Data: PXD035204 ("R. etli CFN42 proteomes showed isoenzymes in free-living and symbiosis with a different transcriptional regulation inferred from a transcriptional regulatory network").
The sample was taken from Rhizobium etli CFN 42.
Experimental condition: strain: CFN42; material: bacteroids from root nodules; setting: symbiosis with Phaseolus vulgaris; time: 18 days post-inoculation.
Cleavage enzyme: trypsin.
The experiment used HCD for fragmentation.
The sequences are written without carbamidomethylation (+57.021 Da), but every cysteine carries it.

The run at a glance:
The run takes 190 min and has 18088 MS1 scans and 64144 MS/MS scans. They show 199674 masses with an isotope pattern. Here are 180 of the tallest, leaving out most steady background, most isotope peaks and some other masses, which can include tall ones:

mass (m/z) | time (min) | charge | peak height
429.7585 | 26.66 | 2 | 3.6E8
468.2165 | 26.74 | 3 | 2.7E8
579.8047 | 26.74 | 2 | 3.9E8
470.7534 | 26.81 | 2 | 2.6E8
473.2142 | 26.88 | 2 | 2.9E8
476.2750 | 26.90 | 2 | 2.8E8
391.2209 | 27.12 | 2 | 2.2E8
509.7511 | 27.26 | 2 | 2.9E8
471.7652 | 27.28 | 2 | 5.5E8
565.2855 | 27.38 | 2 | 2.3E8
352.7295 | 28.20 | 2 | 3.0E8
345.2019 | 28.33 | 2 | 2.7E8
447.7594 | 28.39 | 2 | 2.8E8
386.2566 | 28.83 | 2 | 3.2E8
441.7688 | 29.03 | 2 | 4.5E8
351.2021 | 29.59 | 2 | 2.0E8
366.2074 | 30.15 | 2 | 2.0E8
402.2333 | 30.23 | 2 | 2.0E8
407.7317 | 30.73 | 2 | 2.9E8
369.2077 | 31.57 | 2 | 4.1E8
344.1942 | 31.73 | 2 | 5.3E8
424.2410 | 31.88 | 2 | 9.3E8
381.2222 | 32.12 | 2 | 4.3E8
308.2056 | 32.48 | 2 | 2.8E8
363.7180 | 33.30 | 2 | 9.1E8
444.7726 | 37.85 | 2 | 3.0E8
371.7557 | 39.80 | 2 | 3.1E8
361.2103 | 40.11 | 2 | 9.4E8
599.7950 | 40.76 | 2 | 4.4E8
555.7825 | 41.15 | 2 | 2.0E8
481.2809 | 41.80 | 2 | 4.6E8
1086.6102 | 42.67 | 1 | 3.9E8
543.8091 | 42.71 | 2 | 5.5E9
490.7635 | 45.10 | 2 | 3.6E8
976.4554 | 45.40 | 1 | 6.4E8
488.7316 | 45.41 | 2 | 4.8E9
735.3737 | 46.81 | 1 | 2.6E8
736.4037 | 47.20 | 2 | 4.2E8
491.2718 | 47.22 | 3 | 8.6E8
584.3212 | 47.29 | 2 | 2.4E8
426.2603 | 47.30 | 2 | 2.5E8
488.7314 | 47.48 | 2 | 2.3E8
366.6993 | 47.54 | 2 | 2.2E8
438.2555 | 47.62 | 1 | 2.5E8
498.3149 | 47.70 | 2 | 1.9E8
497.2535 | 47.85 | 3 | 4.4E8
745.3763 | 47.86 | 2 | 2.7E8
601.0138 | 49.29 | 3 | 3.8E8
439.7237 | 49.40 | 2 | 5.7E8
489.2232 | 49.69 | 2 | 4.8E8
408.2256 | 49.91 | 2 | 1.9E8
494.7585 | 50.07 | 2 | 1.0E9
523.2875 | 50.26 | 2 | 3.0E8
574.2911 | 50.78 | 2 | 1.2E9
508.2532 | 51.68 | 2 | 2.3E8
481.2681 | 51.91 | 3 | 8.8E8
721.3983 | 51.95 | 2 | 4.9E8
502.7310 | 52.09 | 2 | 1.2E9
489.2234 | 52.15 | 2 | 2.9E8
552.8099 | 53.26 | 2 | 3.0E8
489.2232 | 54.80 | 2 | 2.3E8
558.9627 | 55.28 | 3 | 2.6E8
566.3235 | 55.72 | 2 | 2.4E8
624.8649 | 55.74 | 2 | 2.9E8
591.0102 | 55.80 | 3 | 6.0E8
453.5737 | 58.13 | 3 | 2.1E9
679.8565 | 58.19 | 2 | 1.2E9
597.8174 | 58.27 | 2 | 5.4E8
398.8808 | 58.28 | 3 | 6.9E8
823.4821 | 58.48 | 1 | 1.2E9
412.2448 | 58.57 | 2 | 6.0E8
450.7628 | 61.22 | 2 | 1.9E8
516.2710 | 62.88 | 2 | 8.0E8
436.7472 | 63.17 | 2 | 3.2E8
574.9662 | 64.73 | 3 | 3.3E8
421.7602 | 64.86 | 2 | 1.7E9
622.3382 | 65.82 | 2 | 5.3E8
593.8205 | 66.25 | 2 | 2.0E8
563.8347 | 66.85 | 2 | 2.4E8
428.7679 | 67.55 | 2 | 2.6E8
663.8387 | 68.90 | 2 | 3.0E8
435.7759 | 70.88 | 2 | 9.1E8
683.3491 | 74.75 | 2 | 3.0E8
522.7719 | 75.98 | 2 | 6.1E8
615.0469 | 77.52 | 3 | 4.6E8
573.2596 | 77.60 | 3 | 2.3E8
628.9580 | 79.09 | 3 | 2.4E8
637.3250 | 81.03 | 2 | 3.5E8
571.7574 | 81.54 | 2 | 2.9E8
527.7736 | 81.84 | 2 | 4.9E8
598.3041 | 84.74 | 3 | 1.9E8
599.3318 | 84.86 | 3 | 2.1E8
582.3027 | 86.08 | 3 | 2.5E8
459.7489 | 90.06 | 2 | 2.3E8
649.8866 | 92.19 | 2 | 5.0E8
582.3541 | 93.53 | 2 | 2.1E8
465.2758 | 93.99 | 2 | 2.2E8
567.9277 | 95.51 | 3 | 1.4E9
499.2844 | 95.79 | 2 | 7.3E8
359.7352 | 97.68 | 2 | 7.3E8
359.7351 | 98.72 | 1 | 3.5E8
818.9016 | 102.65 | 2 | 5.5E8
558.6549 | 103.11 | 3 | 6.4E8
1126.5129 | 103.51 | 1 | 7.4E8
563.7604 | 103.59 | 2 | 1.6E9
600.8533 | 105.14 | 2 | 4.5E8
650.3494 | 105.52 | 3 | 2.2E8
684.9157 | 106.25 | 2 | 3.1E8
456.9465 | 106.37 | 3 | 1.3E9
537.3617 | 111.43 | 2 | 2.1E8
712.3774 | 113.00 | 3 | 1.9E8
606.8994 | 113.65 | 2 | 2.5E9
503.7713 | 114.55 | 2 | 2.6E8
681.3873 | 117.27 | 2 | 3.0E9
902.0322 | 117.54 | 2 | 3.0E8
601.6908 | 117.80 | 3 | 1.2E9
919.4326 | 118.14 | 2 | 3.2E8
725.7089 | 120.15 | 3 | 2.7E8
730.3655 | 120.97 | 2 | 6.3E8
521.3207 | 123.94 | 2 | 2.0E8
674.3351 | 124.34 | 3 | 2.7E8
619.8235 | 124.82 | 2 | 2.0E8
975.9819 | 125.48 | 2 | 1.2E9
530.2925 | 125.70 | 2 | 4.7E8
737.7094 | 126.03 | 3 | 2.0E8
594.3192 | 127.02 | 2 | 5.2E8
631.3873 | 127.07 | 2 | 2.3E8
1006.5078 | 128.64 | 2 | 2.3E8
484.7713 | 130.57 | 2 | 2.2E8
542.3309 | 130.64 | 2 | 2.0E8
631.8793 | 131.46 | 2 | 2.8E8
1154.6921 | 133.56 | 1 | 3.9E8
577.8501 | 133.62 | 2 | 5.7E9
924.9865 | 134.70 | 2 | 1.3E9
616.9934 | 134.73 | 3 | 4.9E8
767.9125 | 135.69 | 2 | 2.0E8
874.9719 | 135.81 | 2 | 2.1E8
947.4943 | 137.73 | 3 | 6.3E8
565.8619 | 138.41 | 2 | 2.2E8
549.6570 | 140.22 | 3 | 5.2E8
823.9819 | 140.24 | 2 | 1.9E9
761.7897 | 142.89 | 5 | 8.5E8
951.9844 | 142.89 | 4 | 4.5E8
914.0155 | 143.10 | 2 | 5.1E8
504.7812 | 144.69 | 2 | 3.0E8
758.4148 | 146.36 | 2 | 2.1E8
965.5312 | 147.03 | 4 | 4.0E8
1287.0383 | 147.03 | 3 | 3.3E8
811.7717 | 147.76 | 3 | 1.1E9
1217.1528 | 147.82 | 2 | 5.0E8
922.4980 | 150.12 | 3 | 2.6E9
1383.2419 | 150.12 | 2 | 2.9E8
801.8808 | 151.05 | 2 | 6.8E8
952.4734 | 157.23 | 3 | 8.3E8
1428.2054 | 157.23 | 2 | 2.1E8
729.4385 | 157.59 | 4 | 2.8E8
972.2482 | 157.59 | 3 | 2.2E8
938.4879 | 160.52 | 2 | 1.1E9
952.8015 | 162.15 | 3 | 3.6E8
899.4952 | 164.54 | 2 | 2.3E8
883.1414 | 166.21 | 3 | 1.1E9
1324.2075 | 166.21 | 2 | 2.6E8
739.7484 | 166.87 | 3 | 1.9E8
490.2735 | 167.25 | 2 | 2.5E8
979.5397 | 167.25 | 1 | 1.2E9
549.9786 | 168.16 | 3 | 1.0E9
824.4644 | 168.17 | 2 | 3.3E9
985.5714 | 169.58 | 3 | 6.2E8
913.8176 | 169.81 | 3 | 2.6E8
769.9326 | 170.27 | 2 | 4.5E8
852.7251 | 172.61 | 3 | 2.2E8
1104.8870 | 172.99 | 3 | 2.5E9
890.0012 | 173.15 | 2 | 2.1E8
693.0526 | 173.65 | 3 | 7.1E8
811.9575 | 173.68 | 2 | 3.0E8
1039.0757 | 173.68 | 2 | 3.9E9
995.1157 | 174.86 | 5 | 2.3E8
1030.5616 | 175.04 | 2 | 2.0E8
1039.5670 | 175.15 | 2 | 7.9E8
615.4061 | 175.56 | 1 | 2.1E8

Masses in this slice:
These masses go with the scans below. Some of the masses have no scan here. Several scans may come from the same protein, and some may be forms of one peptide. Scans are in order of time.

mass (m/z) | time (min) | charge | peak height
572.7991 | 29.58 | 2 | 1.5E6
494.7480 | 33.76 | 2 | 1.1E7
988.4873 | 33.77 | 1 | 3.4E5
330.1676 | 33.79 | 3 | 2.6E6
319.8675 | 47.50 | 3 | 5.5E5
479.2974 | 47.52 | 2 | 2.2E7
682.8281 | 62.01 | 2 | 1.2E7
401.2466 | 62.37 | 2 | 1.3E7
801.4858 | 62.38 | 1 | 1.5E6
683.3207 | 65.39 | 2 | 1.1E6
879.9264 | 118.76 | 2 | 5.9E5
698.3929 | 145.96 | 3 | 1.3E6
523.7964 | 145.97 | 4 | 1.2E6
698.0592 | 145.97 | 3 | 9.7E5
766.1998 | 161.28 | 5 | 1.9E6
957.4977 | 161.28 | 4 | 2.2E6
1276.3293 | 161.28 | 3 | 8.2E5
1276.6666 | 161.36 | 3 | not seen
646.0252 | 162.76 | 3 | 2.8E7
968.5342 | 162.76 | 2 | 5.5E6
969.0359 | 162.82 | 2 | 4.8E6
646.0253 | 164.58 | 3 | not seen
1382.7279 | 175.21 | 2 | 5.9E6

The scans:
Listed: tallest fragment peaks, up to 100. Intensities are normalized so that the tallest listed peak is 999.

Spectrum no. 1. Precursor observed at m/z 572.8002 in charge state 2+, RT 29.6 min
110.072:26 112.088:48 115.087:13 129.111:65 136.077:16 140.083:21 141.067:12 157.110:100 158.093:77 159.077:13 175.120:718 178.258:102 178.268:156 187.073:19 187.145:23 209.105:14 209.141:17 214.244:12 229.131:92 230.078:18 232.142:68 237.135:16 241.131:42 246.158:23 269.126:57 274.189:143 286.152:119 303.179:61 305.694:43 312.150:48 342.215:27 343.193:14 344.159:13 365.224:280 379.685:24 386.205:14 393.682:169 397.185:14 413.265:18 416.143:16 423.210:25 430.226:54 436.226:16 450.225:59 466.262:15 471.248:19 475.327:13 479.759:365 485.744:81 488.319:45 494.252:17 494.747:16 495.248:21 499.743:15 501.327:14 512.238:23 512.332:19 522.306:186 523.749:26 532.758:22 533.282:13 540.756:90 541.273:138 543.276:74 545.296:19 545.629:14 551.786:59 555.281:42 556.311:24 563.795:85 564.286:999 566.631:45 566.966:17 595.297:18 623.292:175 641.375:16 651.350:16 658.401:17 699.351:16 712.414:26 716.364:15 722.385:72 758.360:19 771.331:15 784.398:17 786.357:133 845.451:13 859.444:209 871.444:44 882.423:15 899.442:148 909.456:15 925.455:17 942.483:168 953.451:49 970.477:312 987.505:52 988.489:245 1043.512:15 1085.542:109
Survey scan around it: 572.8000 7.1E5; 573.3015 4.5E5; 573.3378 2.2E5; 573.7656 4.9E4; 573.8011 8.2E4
Proposed peptide: REHAEYLAR
Chance of being right: 99%
Alternatives: none
From: Peroxidase protein (RHE_CH01162, Q2KB19)
Peak annotations: {"564.286": "parent-NH3(2+)", "175.120": "y1", "970.477": "b8", "988.489": "y8", "859.444": "y7", "522.306": "y4", "623.292": "b5", "393.682": "b6(2+)", "942.483": "a8", "899.442": "b7", "786.357": "b6", "286.152": "b2", "157.110": "y1-H2O", "229.131": "y2-NH3", "563.795": "parent-H2O(2+)", "485.744": "b8(2+)", "158.093": "y1-NH3", "722.385": "y6", "450.225": "b7(2+)", "269.126": "b2-NH3", "430.226": "y7(2+)", "953.451": "b8-NH3", "112.088": "imm. R-NH3", "312.150": "b5(2+)", "871.444": "a7", "342.215": "y3-NH3", "110.072": "imm. H", "423.210": "b3", "246.158": "y2", "758.360": "a6", "595.297": "a5", "494.252": "b4", "494.747": "y8(2+)", "136.077": "imm. Y", "651.350": "y5", "882.423": "b7-NH3", "209.105": "int(HA)"}

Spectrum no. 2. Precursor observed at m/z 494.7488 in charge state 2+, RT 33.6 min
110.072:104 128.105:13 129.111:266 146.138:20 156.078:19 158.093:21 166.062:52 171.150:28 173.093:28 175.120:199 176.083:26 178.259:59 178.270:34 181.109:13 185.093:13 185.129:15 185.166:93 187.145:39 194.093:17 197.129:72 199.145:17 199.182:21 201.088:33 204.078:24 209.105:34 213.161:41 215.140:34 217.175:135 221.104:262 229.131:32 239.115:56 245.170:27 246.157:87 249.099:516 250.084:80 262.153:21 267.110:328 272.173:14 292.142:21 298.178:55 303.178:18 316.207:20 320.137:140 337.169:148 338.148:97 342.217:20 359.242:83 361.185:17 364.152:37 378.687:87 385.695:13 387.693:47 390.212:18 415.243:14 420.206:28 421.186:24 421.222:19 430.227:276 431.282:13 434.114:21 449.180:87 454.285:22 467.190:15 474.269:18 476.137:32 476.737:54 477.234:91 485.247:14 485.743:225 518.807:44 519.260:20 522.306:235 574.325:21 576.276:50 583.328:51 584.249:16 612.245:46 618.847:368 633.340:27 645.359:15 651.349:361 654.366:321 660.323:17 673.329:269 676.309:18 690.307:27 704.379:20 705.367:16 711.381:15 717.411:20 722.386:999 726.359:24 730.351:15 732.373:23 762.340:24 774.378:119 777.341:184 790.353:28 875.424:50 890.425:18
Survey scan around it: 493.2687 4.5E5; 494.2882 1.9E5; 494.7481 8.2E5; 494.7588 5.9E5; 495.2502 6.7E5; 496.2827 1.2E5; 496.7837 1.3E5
Against scan 1, this peptide measures about 156.10 Da lighter. The peaks in common include that scan's y1, y2, y4, y5, y6 and y7(2+). Moved by the same mass: that scan's b3 to 267.110 (b2 here), b4 to 338.148 (b3 here), b5 to 467.190 (b4 here).
Proposed peptide: EHAEYLAR
Chance of being right: 99%
Alternatives: none
From: Peroxidase protein (RHE_CH01162, Q2KB19)
Peak annotations: {"722.386": "y6", "249.099": "b2-H2O", "651.349": "y5", "267.110": "b2", "430.227": "y7(2+)", "522.306": "y4", "485.743": "parent-H2O(2+)", "175.120": "y1", "320.137": "b3-H2O", "110.072": "imm. H", "338.148": "b3", "477.234": "int(AEYL)", "449.180": "b4-H2O", "246.157": "y2", "359.242": "y3", "239.115": "a2", "612.245": "b5-H2O", "364.152": "int(AEY)", "209.105": "int(HA)", "201.088": "int(AE)", "229.131": "y2-NH3", "173.093": "int(AE-CO)", "633.340": "y5-H2O", "158.093": "y1-NH3", "704.379": "y6-H2O", "342.217": "y3-NH3", "421.222": "y7-H2O(2+)", "705.367": "y6-NH3", "467.190": "b4", "185.129": "int(LA)", "181.109": "int(HA-CO)"}
Probably co-isolated: ITTPGEQSR, 2+, precursor 494.76. Ions: b2 215.140, y2 262.153, y3 390.212, y5 576.276, y6 673.329, y7 774.378, y8 875.424

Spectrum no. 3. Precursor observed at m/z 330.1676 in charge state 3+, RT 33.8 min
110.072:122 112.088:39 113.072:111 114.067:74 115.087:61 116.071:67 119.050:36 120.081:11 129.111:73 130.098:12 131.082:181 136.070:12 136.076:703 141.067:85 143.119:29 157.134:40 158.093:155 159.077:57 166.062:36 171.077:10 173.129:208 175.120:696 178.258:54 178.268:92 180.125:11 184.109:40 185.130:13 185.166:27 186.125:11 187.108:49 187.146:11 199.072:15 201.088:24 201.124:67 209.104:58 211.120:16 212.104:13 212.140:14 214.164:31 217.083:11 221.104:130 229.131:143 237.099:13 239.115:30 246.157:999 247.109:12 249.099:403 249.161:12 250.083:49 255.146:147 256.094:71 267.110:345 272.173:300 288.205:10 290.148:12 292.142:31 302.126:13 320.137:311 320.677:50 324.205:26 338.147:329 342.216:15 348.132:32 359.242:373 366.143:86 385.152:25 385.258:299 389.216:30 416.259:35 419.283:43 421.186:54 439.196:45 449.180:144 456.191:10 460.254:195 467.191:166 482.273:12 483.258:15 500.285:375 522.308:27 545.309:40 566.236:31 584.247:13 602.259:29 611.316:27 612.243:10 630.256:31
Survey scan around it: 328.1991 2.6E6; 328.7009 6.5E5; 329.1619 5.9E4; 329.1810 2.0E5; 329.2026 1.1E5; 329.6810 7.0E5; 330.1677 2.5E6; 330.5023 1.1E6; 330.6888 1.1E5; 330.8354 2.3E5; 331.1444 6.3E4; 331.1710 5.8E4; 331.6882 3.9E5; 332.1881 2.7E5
The same neutral mass as scan 2, at another charge and at about the same time. The peaks in common include scan 2's b2, b3, b4, y1, y2, y3 and y4.
Proposed peptide: EHAEYLAR
Chance of being right: 99%
Alternatives: none
From: Peroxidase protein (RHE_CH01162, Q2KB19)
Peak annotations: {"246.157": "y2", "136.076": "imm. Y", "175.120": "y1", "249.099": "b2-H2O", "359.242": "y3", "267.110": "b2", "338.147": "b3", "320.137": "b3-H2O", "467.191": "b4", "158.093": "y1-NH3", "449.180": "b4-H2O", "229.131": "y2-NH3", "110.072": "imm. H", "209.104": "int(HA)", "439.196": "a4", "157.134": "int(LA-CO)", "112.088": "imm. R-NH3", "630.256": "b5", "239.115": "a2", "602.259": "a5", "522.308": "y4", "201.088": "int(AE)", "342.216": "y3-NH3", "185.130": "int(LA)", "180.125": "y3(2+)", "612.243": "b5-H2O"}

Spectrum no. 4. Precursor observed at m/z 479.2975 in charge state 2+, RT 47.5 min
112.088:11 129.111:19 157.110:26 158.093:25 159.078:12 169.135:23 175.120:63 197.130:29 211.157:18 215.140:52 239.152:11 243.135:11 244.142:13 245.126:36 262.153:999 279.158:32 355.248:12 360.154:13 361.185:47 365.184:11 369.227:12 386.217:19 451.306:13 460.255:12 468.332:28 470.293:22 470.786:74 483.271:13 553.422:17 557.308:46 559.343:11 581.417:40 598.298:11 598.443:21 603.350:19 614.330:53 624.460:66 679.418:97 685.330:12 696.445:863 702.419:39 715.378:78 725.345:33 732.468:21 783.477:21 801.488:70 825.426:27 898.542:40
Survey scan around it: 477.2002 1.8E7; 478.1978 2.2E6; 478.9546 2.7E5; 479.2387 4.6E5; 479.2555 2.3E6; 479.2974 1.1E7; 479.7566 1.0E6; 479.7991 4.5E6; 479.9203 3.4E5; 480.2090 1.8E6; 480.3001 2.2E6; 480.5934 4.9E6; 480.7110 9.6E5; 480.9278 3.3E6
Proposed peptide: RVVLIDSR
Chance of being right: 99%
Alternatives: none
From: Peroxidase protein (RHE_CH01162, Q2KB19)
Peak annotations: {"262.153": "y2", "696.445": "b6", "679.418": "b6-NH3", "470.786": "parent-NH3(2+)", "801.488": "y7", "175.120": "y1", "581.417": "b5", "702.419": "y6", "245.126": "y2-NH3", "468.332": "b4", "157.110": "y1-H2O", "158.093": "y1-NH3", "470.293": "parent-H2O(2+)", "783.477": "b7", "603.350": "y5", "553.422": "a5", "360.154": "y3-NH3", "244.142": "y2-H2O", "451.306": "b4-NH3", "355.248": "b3", "112.088": "imm. R-NH3", "239.152": "b2-NH3"}
Probably co-isolated: MGGLDNPPR, 2+, precursor 478.74. Ions: y3 369.227, y4 483.271, y5 598.298, y8 825.426

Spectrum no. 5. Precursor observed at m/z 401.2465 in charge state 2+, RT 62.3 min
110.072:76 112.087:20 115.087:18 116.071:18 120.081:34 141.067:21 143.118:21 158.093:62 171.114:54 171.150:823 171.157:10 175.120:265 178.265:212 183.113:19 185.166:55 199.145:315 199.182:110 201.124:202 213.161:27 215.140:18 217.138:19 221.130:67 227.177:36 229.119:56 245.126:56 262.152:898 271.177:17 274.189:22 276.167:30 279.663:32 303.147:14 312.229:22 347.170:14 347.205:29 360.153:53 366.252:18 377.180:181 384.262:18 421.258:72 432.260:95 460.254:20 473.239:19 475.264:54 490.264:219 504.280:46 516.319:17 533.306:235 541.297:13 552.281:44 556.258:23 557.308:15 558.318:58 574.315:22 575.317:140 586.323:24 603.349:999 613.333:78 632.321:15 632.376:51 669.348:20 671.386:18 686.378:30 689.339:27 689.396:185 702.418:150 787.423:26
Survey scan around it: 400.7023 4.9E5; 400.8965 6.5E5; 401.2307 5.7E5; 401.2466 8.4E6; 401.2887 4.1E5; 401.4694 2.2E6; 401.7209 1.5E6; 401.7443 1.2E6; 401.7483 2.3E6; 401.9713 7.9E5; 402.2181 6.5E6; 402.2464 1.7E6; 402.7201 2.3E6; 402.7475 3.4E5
Relative to scan 4, this peptide measures about 156.10 Da lighter. Shared peaks include scan 4's y1, y2, y5 and y6. Shifted by that mass: that scan's b3 to 199.145 (b2 here), b4 to 312.229 (b3 here).
Proposed peptide: VVLIDSR
Chance of being right: 99%
Alternatives: none
From: Peroxidase protein (RHE_CH01162, Q2KB19)
Peak annotations: {"603.349": "y5", "262.152": "y2", "171.150": "a2", "199.145": "b2", "175.120": "y1", "490.264": "y4", "201.124": "int(ID-CO)", "377.180": "y3", "702.418": "y6", "199.182": "int(LI-CO)", "158.093": "y1-NH3", "229.119": "int(ID)", "245.126": "y2-NH3", "185.166": "int(VL-CO)", "360.153": "y3-NH3", "227.177": "int(LI)", "213.161": "int(VL)", "586.323": "y5-NH3", "312.229": "b3", "112.087": "imm. R-NH3", "473.239": "y4-NH3"}

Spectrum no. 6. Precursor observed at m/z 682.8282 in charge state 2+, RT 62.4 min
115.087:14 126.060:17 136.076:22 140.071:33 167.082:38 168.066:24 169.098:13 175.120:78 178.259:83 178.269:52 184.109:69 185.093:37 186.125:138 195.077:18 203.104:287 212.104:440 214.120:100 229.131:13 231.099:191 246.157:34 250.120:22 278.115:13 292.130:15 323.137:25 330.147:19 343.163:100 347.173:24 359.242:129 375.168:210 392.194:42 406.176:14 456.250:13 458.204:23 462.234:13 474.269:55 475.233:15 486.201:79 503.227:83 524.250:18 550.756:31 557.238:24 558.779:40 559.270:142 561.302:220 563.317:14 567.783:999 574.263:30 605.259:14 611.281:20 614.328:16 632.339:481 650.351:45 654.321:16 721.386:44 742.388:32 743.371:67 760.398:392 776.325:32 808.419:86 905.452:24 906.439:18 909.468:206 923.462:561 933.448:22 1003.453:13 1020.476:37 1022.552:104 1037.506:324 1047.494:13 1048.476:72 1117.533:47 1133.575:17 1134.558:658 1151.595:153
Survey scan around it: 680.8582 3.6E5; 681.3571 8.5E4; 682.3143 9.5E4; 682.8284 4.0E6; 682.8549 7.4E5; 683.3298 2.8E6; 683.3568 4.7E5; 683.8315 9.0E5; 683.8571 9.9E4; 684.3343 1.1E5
Proposed peptide: TEPNYQASDLAR
Chance of being right: 99%
Alternatives: none
From: Peroxidase protein (RHE_CH01162, Q2KB19)
Peak annotations: {"567.783": "y10(2+)", "1134.558": "y10", "923.462": "y8", "632.339": "y6", "212.104": "int(PN)", "760.398": "y7", "1037.506": "y9", "203.104": "a2", "561.302": "y5", "375.168": "int(PNY)", "231.099": "b2", "559.270": "y10-NH3(2+)", "359.242": "y3", "503.227": "int(PNYQ)", "175.120": "y1", "184.109": "int(PN-CO)", "743.371": "y7-NH3", "474.269": "y4", "1117.533": "y10-NH3", "558.779": "y10-H2O(2+)", "1020.476": "y9-NH3", "246.157": "y2", "742.388": "y7-H2O", "574.263": "int(PNYQA)", "905.452": "y8-H2O", "136.076": "imm. Y", "250.120": "int(NY-CO)", "906.439": "y8-NH3", "614.328": "y6-H2O", "292.130": "int(YQ)", "605.259": "b5", "406.176": "int(NYQ)", "462.234": "y8(2+)", "229.131": "y2-NH3", "278.115": "int(NY)"}

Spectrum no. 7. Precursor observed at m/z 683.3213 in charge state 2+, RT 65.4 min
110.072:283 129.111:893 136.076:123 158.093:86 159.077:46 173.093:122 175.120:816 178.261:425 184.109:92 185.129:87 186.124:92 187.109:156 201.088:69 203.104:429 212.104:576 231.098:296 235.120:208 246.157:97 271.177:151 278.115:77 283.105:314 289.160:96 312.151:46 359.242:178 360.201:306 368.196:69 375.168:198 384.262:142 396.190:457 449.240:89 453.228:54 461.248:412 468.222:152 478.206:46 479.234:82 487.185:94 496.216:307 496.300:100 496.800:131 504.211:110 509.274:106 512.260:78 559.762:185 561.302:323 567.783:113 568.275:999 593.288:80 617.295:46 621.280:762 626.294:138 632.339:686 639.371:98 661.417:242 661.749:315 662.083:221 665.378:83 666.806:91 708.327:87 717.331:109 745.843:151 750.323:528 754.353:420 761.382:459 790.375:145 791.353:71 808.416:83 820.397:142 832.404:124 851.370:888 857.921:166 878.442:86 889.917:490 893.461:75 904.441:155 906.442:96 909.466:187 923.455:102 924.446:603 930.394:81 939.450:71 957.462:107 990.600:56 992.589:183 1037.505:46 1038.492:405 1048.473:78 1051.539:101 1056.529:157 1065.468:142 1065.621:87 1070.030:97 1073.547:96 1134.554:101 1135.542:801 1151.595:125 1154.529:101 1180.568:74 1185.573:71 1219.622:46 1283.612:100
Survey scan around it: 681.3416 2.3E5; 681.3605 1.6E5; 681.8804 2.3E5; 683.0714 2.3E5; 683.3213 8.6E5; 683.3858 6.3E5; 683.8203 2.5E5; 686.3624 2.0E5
Compared with scan 6, this peptide measures about 0.99 Da heavier. The peaks in common include that scan's b2, y1, y2, y3, y5 and y6. Shifted by that mass, divided by the ion's charge: that scan's y7 to 761.382, y8 to 924.446, y9 to 1038.492, y10 to 1135.542, y10(2+) to 568.275.
Proposed peptide: TEPNYQ(+0.98)ASDLAR
Chance of being right: 99%
Alternatives: none
From: Peroxidase protein (RHE_CH01162, Q2KB19)
Peak annotations: {"568.275": "y10(2+)", "175.120": "y1", "1135.542": "y10", "632.339": "y6", "924.446": "y8", "761.382": "y7", "203.104": "a2", "1038.492": "y9", "561.302": "y5", "231.098": "b2", "375.168": "int(PNY)", "559.762": "y10-NH3(2+)", "359.242": "y3", "136.076": "imm. Y", "504.211": "int(EPNY)", "246.157": "y2", "906.442": "y8-H2O", "158.093": "y1-NH3"}

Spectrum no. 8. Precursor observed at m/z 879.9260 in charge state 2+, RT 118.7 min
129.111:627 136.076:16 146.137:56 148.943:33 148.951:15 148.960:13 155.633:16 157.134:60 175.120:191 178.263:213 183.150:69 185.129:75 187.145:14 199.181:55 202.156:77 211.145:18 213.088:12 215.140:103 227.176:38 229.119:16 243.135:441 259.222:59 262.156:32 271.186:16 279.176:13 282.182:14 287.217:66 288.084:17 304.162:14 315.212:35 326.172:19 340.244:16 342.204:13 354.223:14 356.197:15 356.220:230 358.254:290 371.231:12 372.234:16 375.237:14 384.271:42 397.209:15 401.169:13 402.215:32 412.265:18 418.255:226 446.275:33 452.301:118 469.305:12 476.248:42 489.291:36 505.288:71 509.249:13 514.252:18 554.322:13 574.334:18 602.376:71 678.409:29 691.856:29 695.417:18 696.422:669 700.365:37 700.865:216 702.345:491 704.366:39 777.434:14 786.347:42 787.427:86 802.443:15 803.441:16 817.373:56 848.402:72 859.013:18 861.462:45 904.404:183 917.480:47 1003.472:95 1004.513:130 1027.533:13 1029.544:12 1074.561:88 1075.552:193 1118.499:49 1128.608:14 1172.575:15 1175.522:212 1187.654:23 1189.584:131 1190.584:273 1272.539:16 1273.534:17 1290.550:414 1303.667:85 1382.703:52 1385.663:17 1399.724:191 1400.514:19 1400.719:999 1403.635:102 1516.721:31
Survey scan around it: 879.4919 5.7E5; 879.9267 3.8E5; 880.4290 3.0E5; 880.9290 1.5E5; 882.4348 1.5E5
Proposed peptide: LELIDGDVSDPETAER
Chance of being right: 99%
Alternatives: none
From: Probable oxidoreductase protein (RHE_PF00540, Q2JYA7)
Peak annotations: {"702.345": "y6", "243.135": "b2", "1290.550": "y12", "356.220": "b3", "1175.522": "y11", "175.120": "y1", "904.404": "y8", "215.140": "a2", "1403.635": "y13", "1003.472": "y9", "817.373": "y7", "1118.499": "y10", "476.248": "y4", "1516.721": "y14", "1273.534": "y12-NH3", "288.084": "int(DGD)", "1272.539": "y12-H2O", "304.162": "y2", "401.169": "int(IDGD)", "342.204": "int(LID)", "469.305": "b4"}

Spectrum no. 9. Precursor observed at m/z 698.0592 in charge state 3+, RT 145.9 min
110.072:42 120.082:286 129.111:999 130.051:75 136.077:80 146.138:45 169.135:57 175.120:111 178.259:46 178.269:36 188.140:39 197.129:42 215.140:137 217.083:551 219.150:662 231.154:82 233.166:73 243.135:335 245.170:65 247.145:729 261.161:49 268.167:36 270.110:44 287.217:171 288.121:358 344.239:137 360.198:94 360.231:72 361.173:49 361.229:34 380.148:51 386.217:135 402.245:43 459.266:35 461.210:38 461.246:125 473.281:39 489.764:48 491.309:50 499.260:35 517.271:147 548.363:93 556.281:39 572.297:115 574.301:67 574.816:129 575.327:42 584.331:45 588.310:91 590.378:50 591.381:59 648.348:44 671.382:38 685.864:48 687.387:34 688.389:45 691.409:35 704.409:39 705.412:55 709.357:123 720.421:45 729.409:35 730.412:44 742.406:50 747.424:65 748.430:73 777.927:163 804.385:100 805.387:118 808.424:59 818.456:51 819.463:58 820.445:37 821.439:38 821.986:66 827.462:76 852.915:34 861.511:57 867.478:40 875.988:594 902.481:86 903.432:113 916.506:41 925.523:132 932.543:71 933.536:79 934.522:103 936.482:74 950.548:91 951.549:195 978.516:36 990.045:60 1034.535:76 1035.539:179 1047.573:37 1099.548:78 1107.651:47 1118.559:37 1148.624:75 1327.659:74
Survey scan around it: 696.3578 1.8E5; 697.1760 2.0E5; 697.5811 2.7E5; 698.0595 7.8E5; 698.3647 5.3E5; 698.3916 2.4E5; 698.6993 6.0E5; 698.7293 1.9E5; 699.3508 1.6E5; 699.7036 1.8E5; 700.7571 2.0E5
Proposed peptide: IEVPVAIVLGEHDEFIRR
Chance of being right: 99%
Alternatives: none
From: Peroxidase protein (RHE_CH01162, Q2KB19)
Peak annotations: {"875.988": "y15(2+)", "243.135": "b2", "120.082": "imm. F", "777.927": "y13(2+)", "215.140": "a2", "925.523": "y16(2+)", "175.120": "y1", "827.462": "y14(2+)", "990.045": "y17(2+)", "591.381": "y4", "818.456": "y14-H2O(2+)", "742.406": "y12(2+)", "685.864": "y11(2+)", "720.421": "y5", "584.331": "y15(3+)", "110.072": "imm. H", "867.478": "y15-NH3(2+)", "268.167": "int(PVA)"}

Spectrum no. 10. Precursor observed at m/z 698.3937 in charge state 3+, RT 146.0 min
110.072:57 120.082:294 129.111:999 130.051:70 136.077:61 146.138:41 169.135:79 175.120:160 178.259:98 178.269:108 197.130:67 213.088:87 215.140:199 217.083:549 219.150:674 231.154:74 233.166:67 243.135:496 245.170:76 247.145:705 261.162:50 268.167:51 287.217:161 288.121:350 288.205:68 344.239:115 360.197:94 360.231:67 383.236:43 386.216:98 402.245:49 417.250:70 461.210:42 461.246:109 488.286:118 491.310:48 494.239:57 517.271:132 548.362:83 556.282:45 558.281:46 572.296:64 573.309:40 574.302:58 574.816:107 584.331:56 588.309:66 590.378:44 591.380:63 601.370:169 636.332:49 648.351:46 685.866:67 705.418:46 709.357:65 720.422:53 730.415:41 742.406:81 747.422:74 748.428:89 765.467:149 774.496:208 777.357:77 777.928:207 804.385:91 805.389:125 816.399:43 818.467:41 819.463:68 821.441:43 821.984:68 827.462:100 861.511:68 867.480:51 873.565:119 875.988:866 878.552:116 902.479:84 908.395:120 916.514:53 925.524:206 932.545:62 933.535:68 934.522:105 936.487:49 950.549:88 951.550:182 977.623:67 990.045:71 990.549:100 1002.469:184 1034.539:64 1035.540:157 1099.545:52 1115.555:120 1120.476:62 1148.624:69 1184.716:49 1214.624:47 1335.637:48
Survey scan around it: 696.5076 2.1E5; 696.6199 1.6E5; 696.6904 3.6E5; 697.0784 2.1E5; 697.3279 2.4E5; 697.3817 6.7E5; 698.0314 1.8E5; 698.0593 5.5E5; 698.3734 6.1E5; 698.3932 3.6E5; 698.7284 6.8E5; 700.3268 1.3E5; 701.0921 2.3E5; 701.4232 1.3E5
Proposed peptide: IEVPVAIVLGEHDEFIRR selected as M+1
Chance of being right: 99%
Alternatives: none
From: Peroxidase protein (RHE_CH01162, Q2KB19)
Peak annotations: {"875.988": "y15(2+)", "243.135": "b2", "120.082": "imm. F", "777.928": "y13(2+)", "925.524": "y16(2+)", "215.140": "a2", "175.120": "y1", "990.549": "y17(2+) iso1", "827.462": "y14(2+)", "742.406": "y12(2+)", "990.045": "y17(2+)", "685.866": "y11(2+)", "591.380": "y4", "110.072": "imm. H", "584.331": "y15(3+)", "916.514": "y16-H2O(2+)", "720.422": "y5", "867.480": "y15-NH3(2+)", "268.167": "int(PVA)", "636.332": "y10(2+)"}

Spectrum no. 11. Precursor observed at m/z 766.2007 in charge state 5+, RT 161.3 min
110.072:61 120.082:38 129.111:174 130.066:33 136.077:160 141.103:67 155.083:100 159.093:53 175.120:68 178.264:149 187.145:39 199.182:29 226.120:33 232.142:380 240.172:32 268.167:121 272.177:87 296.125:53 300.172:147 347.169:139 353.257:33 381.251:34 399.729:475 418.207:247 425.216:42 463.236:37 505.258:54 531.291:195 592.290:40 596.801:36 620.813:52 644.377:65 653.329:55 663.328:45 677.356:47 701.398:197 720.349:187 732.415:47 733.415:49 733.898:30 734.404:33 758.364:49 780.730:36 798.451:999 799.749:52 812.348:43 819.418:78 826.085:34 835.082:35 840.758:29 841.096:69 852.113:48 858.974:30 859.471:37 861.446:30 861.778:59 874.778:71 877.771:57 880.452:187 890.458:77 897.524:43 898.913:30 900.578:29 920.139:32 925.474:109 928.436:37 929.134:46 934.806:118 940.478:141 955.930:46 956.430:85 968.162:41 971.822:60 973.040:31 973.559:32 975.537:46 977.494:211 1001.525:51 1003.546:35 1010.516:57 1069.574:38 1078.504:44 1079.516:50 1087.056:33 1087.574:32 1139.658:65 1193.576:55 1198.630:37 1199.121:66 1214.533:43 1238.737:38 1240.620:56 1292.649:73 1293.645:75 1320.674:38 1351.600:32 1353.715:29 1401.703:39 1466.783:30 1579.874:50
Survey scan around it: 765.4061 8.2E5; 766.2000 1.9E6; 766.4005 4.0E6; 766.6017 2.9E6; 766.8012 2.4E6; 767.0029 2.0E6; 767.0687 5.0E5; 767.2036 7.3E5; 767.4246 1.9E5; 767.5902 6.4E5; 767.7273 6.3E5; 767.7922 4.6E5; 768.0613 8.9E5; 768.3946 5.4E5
Proposed peptide: IWYASHGTGPAVILLHGGLGHSGNWGYQVPGLLAN(+0.98)GR
Chance of being right: 99%
Alternatives: none
From: Peroxidase protein (RHE_CH01162, Q2KB19)
Peak annotations: {"798.451": "y8", "399.729": "y8(2+)", "232.142": "y2", "418.207": "y4", "977.494": "b28(3+)", "701.398": "y7", "531.291": "y5", "880.452": "b26(3+)", "136.077": "imm. Y", "300.172": "b2", "347.169": "y3", "268.167": "int(PAV)", "934.806": "b27(3+)", "155.083": "int(GP)", "272.177": "a2", "175.120": "y1", "1199.121": "b24(2+) iso1", "644.377": "y6", "110.072": "imm. H", "861.778": "b25(3+) iso1", "1010.516": "b29(3+)", "1240.620": "b12", "159.093": "imm. W", "620.813": "b12(2+)", "1579.874": "b15", "758.364": "b6", "677.356": "b13(2+)", "897.524": "y9", "1401.703": "b27(2+)", "1069.574": "b21(2+)", "859.471": "b16(2+) iso1", "1198.630": "b24(2+)", "463.236": "b3", "381.251": "int(PAVI)", "734.404": "b14(2+) iso1", "226.120": "int(GPA)", "861.446": "b25(3+)", "858.974": "b16(2+)", "733.898": "b14(2+)", "1466.783": "b14", "1353.715": "b13"}

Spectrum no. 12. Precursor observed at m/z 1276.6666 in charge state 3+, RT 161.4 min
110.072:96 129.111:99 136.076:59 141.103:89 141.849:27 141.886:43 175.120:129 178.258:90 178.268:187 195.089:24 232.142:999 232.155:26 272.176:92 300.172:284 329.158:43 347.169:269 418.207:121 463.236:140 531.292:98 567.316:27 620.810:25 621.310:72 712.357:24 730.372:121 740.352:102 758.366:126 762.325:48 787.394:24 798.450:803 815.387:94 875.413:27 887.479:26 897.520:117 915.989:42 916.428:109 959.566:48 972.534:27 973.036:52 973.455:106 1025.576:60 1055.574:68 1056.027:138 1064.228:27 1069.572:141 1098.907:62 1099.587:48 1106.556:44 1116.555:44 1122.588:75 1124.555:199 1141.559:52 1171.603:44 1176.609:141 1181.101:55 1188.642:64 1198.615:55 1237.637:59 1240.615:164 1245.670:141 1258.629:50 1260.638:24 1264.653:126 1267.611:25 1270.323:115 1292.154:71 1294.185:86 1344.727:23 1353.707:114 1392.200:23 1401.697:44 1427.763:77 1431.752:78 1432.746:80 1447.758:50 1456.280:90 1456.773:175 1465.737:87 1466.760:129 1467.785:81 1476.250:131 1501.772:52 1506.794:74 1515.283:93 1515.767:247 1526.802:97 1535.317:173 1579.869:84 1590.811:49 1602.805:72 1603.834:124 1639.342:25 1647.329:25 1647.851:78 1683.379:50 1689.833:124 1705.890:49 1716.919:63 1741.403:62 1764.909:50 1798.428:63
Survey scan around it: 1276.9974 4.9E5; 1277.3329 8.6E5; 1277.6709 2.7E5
Proposed peptide: IWYASHGTGPAVILLHGGLGHSGNWGYQVPGLLAN(+0.98)GR selected as M+1
Chance of being right: 90%
Alternatives: none
From: Peroxidase protein (RHE_CH01162, Q2KB19)
Peak annotations: {"232.142": "y2", "798.450": "y8", "300.172": "b2", "347.169": "y3", "1124.555": "y22(2+)", "1456.773": "y29(2+) iso1", "1535.317": "y31(2+)", "1240.615": "b12", "1176.609": "y35(3+)", "1069.572": "b21(2+)", "1245.670": "y12", "463.236": "b3", "1056.027": "y21(2+)", "175.120": "y1", "758.366": "b6", "1603.834": "y32(2+)", "1689.833": "y16", "418.207": "y4", "730.372": "a6", "897.520": "y9", "1270.323": "parent-H2O(3+)", "1353.707": "b13", "916.428": "b8", "973.455": "b9", "740.352": "b6-H2O", "531.292": "y5", "1526.802": "y31-NH3(2+)", "110.072": "imm. H", "815.387": "b7", "1515.283": "b29(2+)", "272.176": "a2", "1456.280": "y29(2+)", "1465.737": "b28(2+)", "1294.185": "y25(2+)", "1579.869": "b15", "1432.746": "y13 iso1", "1431.752": "y13", "1427.763": "y28(2+)", "1506.794": "y30(2+)", "1602.805": "y15", "621.310": "b5", "1188.642": "y11", "1798.428": "b35(2+)", "1716.919": "b16", "1025.576": "y10", "136.076": "imm. Y", "1237.637": "y24(2+)", "1181.101": "y23(2+)", "1198.615": "b24(2+)", "1141.559": "b11", "973.036": "b19(2+) iso1", "1447.758": "y29-NH3(2+)", "1401.697": "b27(2+)", "1171.603": "y11-NH3", "329.158": "y3-H2O", "915.989": "b18(2+)", "567.316": "int(PGLLAN(+0.98))", "972.534": "b19(2+)", "887.479": "b17(2+)", "620.810": "b12(2+)", "787.394": "a7", "195.089": "int(HG)"}

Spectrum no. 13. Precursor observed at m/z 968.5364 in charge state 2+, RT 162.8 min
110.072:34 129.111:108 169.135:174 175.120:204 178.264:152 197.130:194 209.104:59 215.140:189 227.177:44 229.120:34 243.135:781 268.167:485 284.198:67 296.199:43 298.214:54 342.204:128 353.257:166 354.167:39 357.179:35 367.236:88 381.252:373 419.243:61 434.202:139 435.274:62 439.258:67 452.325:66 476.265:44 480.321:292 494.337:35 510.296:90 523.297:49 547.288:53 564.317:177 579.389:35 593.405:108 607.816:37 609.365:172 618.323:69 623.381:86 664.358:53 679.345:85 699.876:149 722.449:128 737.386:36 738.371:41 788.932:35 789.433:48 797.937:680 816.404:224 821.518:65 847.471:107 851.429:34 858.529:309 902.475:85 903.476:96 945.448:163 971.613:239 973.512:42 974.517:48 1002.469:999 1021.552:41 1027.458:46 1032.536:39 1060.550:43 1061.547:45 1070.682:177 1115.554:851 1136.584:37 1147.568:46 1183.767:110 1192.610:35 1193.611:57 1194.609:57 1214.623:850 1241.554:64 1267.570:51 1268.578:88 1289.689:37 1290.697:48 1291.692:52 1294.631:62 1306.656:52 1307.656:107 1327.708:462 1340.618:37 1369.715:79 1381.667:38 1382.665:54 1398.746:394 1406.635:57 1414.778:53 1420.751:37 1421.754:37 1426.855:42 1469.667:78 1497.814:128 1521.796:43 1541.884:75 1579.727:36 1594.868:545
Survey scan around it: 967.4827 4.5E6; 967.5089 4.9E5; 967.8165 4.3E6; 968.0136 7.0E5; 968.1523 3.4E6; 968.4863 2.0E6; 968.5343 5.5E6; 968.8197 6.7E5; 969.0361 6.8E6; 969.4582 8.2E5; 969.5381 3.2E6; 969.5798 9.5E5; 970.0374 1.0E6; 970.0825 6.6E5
Relative to scan 9, the neutral mass is about 156.10 Da lighter. Shared peaks include that scan's b2 and y1. Shifted by that mass, divided by the ion's charge: scan 9's y4 to 435.274 (y3 here), y5 to 564.317 (y4 here), y11(2+) to 607.816 (y10(2+) here), y12(2+) to 664.358 (y11(2+) here), y13(2+) to 699.876 (y12(2+) here).
Proposed peptide: IEVPVAIVLGEHDEFIR
Chance of being right: 99%
Alternatives: none
From: Peroxidase protein (RHE_CH01162, Q2KB19)
Peak annotations: {"1002.469": "y8", "1115.554": "y9", "1214.623": "y10", "243.135": "b2", "797.937": "y14(2+)", "1594.868": "y14", "268.167": "int(PVA)", "1327.708": "y11", "1398.746": "y12", "381.252": "int(PVAI)", "480.321": "int(PVAIV)", "816.404": "y6", "175.120": "y1", "197.130": "int(VP)", "215.140": "a2", "564.317": "y4", "169.135": "int(VP-CO)", "609.365": "b6", "945.448": "y7", "699.876": "y12(2+)", "1497.814": "y13", "342.204": "b3", "722.449": "b7", "593.405": "int(PVAIVL)", "847.471": "y15(2+)", "903.476": "y16-NH3(2+)", "367.236": "int(VPVA)", "679.345": "y5", "284.198": "int(VAI)", "439.258": "b4", "821.518": "b8", "435.274": "y3", "547.288": "y4-NH3", "664.358": "y11(2+)", "789.433": "y14-H2O(2+) iso1", "296.199": "int(VPV)", "607.816": "y10(2+)", "788.932": "y14-H2O(2+)", "110.072": "imm. H", "229.120": "int(EV)"}

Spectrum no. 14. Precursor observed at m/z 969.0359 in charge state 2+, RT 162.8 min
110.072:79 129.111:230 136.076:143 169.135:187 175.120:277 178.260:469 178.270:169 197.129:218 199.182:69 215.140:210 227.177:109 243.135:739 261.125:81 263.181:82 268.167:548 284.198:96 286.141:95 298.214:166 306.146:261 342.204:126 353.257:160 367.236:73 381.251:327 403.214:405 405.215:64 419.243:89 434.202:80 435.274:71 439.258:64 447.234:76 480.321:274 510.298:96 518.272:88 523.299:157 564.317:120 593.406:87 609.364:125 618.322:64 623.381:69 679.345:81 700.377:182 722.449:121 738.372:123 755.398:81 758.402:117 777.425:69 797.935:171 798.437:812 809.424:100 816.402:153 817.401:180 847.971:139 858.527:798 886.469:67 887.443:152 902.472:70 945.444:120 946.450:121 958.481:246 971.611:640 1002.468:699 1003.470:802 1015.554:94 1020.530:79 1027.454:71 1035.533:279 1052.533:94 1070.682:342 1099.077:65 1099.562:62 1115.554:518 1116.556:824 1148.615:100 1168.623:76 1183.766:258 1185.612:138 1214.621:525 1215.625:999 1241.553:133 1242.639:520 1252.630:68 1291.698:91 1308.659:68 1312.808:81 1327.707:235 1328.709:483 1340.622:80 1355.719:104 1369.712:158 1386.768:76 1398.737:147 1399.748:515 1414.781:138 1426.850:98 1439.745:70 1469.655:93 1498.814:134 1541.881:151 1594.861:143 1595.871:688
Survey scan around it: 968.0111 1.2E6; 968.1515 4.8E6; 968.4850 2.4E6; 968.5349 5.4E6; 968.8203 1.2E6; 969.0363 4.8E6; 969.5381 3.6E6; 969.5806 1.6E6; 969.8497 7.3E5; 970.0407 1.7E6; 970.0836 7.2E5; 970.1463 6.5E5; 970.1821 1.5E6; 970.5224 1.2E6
Proposed peptide: IEVPVAIVLGEHDEFIR selected as M+1
Chance of being right: 99%
Alternatives: none
From: Peroxidase protein (RHE_CH01162, Q2KB19)
Peak annotations: {"1215.625": "y10 iso1", "1116.556": "y9 iso1", "798.437": "y14(2+) iso1", "1003.470": "y8 iso1", "243.135": "b2", "1002.468": "y8", "1595.871": "y14 iso1", "268.167": "int(PVA)", "1214.621": "y10", "1115.554": "y9", "1399.748": "y12 iso1", "1328.709": "y11 iso1", "381.251": "int(PVAI)", "175.120": "y1", "480.321": "int(PVAIV)", "1327.707": "y11", "215.140": "a2", "817.401": "y6 iso1", "797.935": "y14(2+)", "816.402": "y6", "1398.737": "y12", "1594.861": "y14", "342.204": "b3", "609.364": "b6", "722.449": "b7", "946.450": "y7 iso1", "564.317": "y4", "945.444": "y7", "284.198": "int(VAI)", "593.406": "int(PVAIVL)", "679.345": "y5", "110.072": "imm. H", "367.236": "int(VPVA)", "435.274": "y3", "439.258": "b4"}

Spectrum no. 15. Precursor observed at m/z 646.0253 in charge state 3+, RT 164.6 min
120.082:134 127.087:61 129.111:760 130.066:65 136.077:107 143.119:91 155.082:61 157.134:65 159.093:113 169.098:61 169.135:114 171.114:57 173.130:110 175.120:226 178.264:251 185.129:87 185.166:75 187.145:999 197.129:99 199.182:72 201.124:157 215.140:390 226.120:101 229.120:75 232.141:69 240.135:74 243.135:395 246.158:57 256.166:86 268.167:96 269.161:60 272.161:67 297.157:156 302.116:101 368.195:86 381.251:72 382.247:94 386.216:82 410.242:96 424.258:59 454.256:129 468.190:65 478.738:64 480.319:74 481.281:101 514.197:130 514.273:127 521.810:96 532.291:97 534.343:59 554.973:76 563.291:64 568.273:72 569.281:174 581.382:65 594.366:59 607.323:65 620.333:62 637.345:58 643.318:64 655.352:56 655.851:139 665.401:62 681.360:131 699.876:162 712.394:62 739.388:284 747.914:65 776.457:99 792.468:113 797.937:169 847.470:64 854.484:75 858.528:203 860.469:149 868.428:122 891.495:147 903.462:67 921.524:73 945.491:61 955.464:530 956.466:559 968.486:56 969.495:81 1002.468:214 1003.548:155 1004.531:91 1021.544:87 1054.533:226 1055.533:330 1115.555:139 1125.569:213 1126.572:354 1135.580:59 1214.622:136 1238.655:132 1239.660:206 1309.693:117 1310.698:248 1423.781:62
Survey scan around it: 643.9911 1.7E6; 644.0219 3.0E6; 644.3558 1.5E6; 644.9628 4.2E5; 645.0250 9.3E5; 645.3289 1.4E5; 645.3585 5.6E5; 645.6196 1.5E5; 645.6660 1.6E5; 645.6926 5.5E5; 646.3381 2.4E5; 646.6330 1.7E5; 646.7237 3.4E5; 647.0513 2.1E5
Same neutral mass as scan 13, at another charge, but 2 min later. Shared peaks include scan 13's b2, y1, y8, y9, y10, y12(2+), y14(2+) and y15(2+).
Proposed peptide: IEVPVAIVLGEHDEFIR
Chance of being right: 90%
Alternatives: none
From: Peroxidase protein (RHE_CH01162, Q2KB19)
Peak annotations: {"243.135": "b2", "215.140": "a2", "175.120": "y1", "1002.468": "y8", "797.937": "y14(2+)", "699.876": "y12(2+)", "1115.555": "y9", "1214.622": "y10", "120.082": "imm. F", "1309.693": "y11-H2O", "532.291": "y14(3+)", "847.470": "y15(2+)", "655.352": "y11-H2O(2+)"}
Probably co-isolated: TLGPAAIALAVSEGLDAHAR, 3+, precursor 645.03. Ions: y2 246.158, b3 272.161, y4 454.256, y5 569.281, y7 739.388, y8 868.428, y9 955.464, y10 1054.533, y11 1125.569, y12 1238.655

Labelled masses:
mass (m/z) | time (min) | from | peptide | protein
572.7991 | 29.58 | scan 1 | REHAEYLAR | Peroxidase protein (Q2KB19)
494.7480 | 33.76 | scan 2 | EHAEYLAR | Peroxidase protein (Q2KB19)
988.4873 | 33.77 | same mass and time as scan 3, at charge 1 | EHAEYLAR | Peroxidase protein (Q2KB19)
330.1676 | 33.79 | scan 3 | EHAEYLAR | Peroxidase protein (Q2KB19)
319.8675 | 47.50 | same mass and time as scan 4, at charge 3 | RVVLIDSR | Peroxidase protein (Q2KB19)
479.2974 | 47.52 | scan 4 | RVVLIDSR | Peroxidase protein (Q2KB19)
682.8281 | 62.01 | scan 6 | TEPNYQASDLAR | Peroxidase protein (Q2KB19)
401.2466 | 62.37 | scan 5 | VVLIDSR | Peroxidase protein (Q2KB19)
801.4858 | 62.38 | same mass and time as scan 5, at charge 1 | VVLIDSR | Peroxidase protein (Q2KB19)
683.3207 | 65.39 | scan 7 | TEPNYQ(+0.98)ASDLAR | Peroxidase protein (Q2KB19)
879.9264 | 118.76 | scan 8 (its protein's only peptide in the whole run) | LELIDGDVSDPETAER | Probable oxidoreductase protein (Q2JYA7) (rests on one peptide)
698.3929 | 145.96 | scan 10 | IEVPVAIVLGEHDEFIRR selected as M+1 | Peroxidase protein (Q2KB19)
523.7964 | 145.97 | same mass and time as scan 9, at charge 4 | IEVPVAIVLGEHDEFIRR | Peroxidase protein (Q2KB19)
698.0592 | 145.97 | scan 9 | IEVPVAIVLGEHDEFIRR | Peroxidase protein (Q2KB19)
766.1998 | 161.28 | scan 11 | IWYASHGTGPAVILLHGGLGHSGNWGYQVPGLLAN(+0.98)GR | Peroxidase protein (Q2KB19)
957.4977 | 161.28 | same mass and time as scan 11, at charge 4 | IWYASHGTGPAVILLHGGLGHSGNWGYQVPGLLAN(+0.98)GR | Peroxidase protein (Q2KB19)
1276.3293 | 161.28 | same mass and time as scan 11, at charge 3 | IWYASHGTGPAVILLHGGLGHSGNWGYQVPGLLAN(+0.98)GR | Peroxidase protein (Q2KB19)
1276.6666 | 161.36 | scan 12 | IWYASHGTGPAVILLHGGLGHSGNWGYQVPGLLAN(+0.98)GR selected as M+1 | Peroxidase protein (Q2KB19)
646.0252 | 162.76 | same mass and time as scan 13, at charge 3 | IEVPVAIVLGEHDEFIR | Peroxidase protein (Q2KB19)
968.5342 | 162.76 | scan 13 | IEVPVAIVLGEHDEFIR | Peroxidase protein (Q2KB19)
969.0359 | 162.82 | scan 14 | IEVPVAIVLGEHDEFIR selected as M+1 | Peroxidase protein (Q2KB19)
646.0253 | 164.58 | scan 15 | IEVPVAIVLGEHDEFIR | Peroxidase protein (Q2KB19)
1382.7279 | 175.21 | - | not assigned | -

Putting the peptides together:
- Scans 1, 2, 3, 4, 5, 6, 7, 9, 10, 11, 12, 13, 14 and 15: 8 peptides of Peroxidase protein (RHE_CH01162, Q2KB19). These scans cover residues 35-79 and 193-230 of its 267 residues.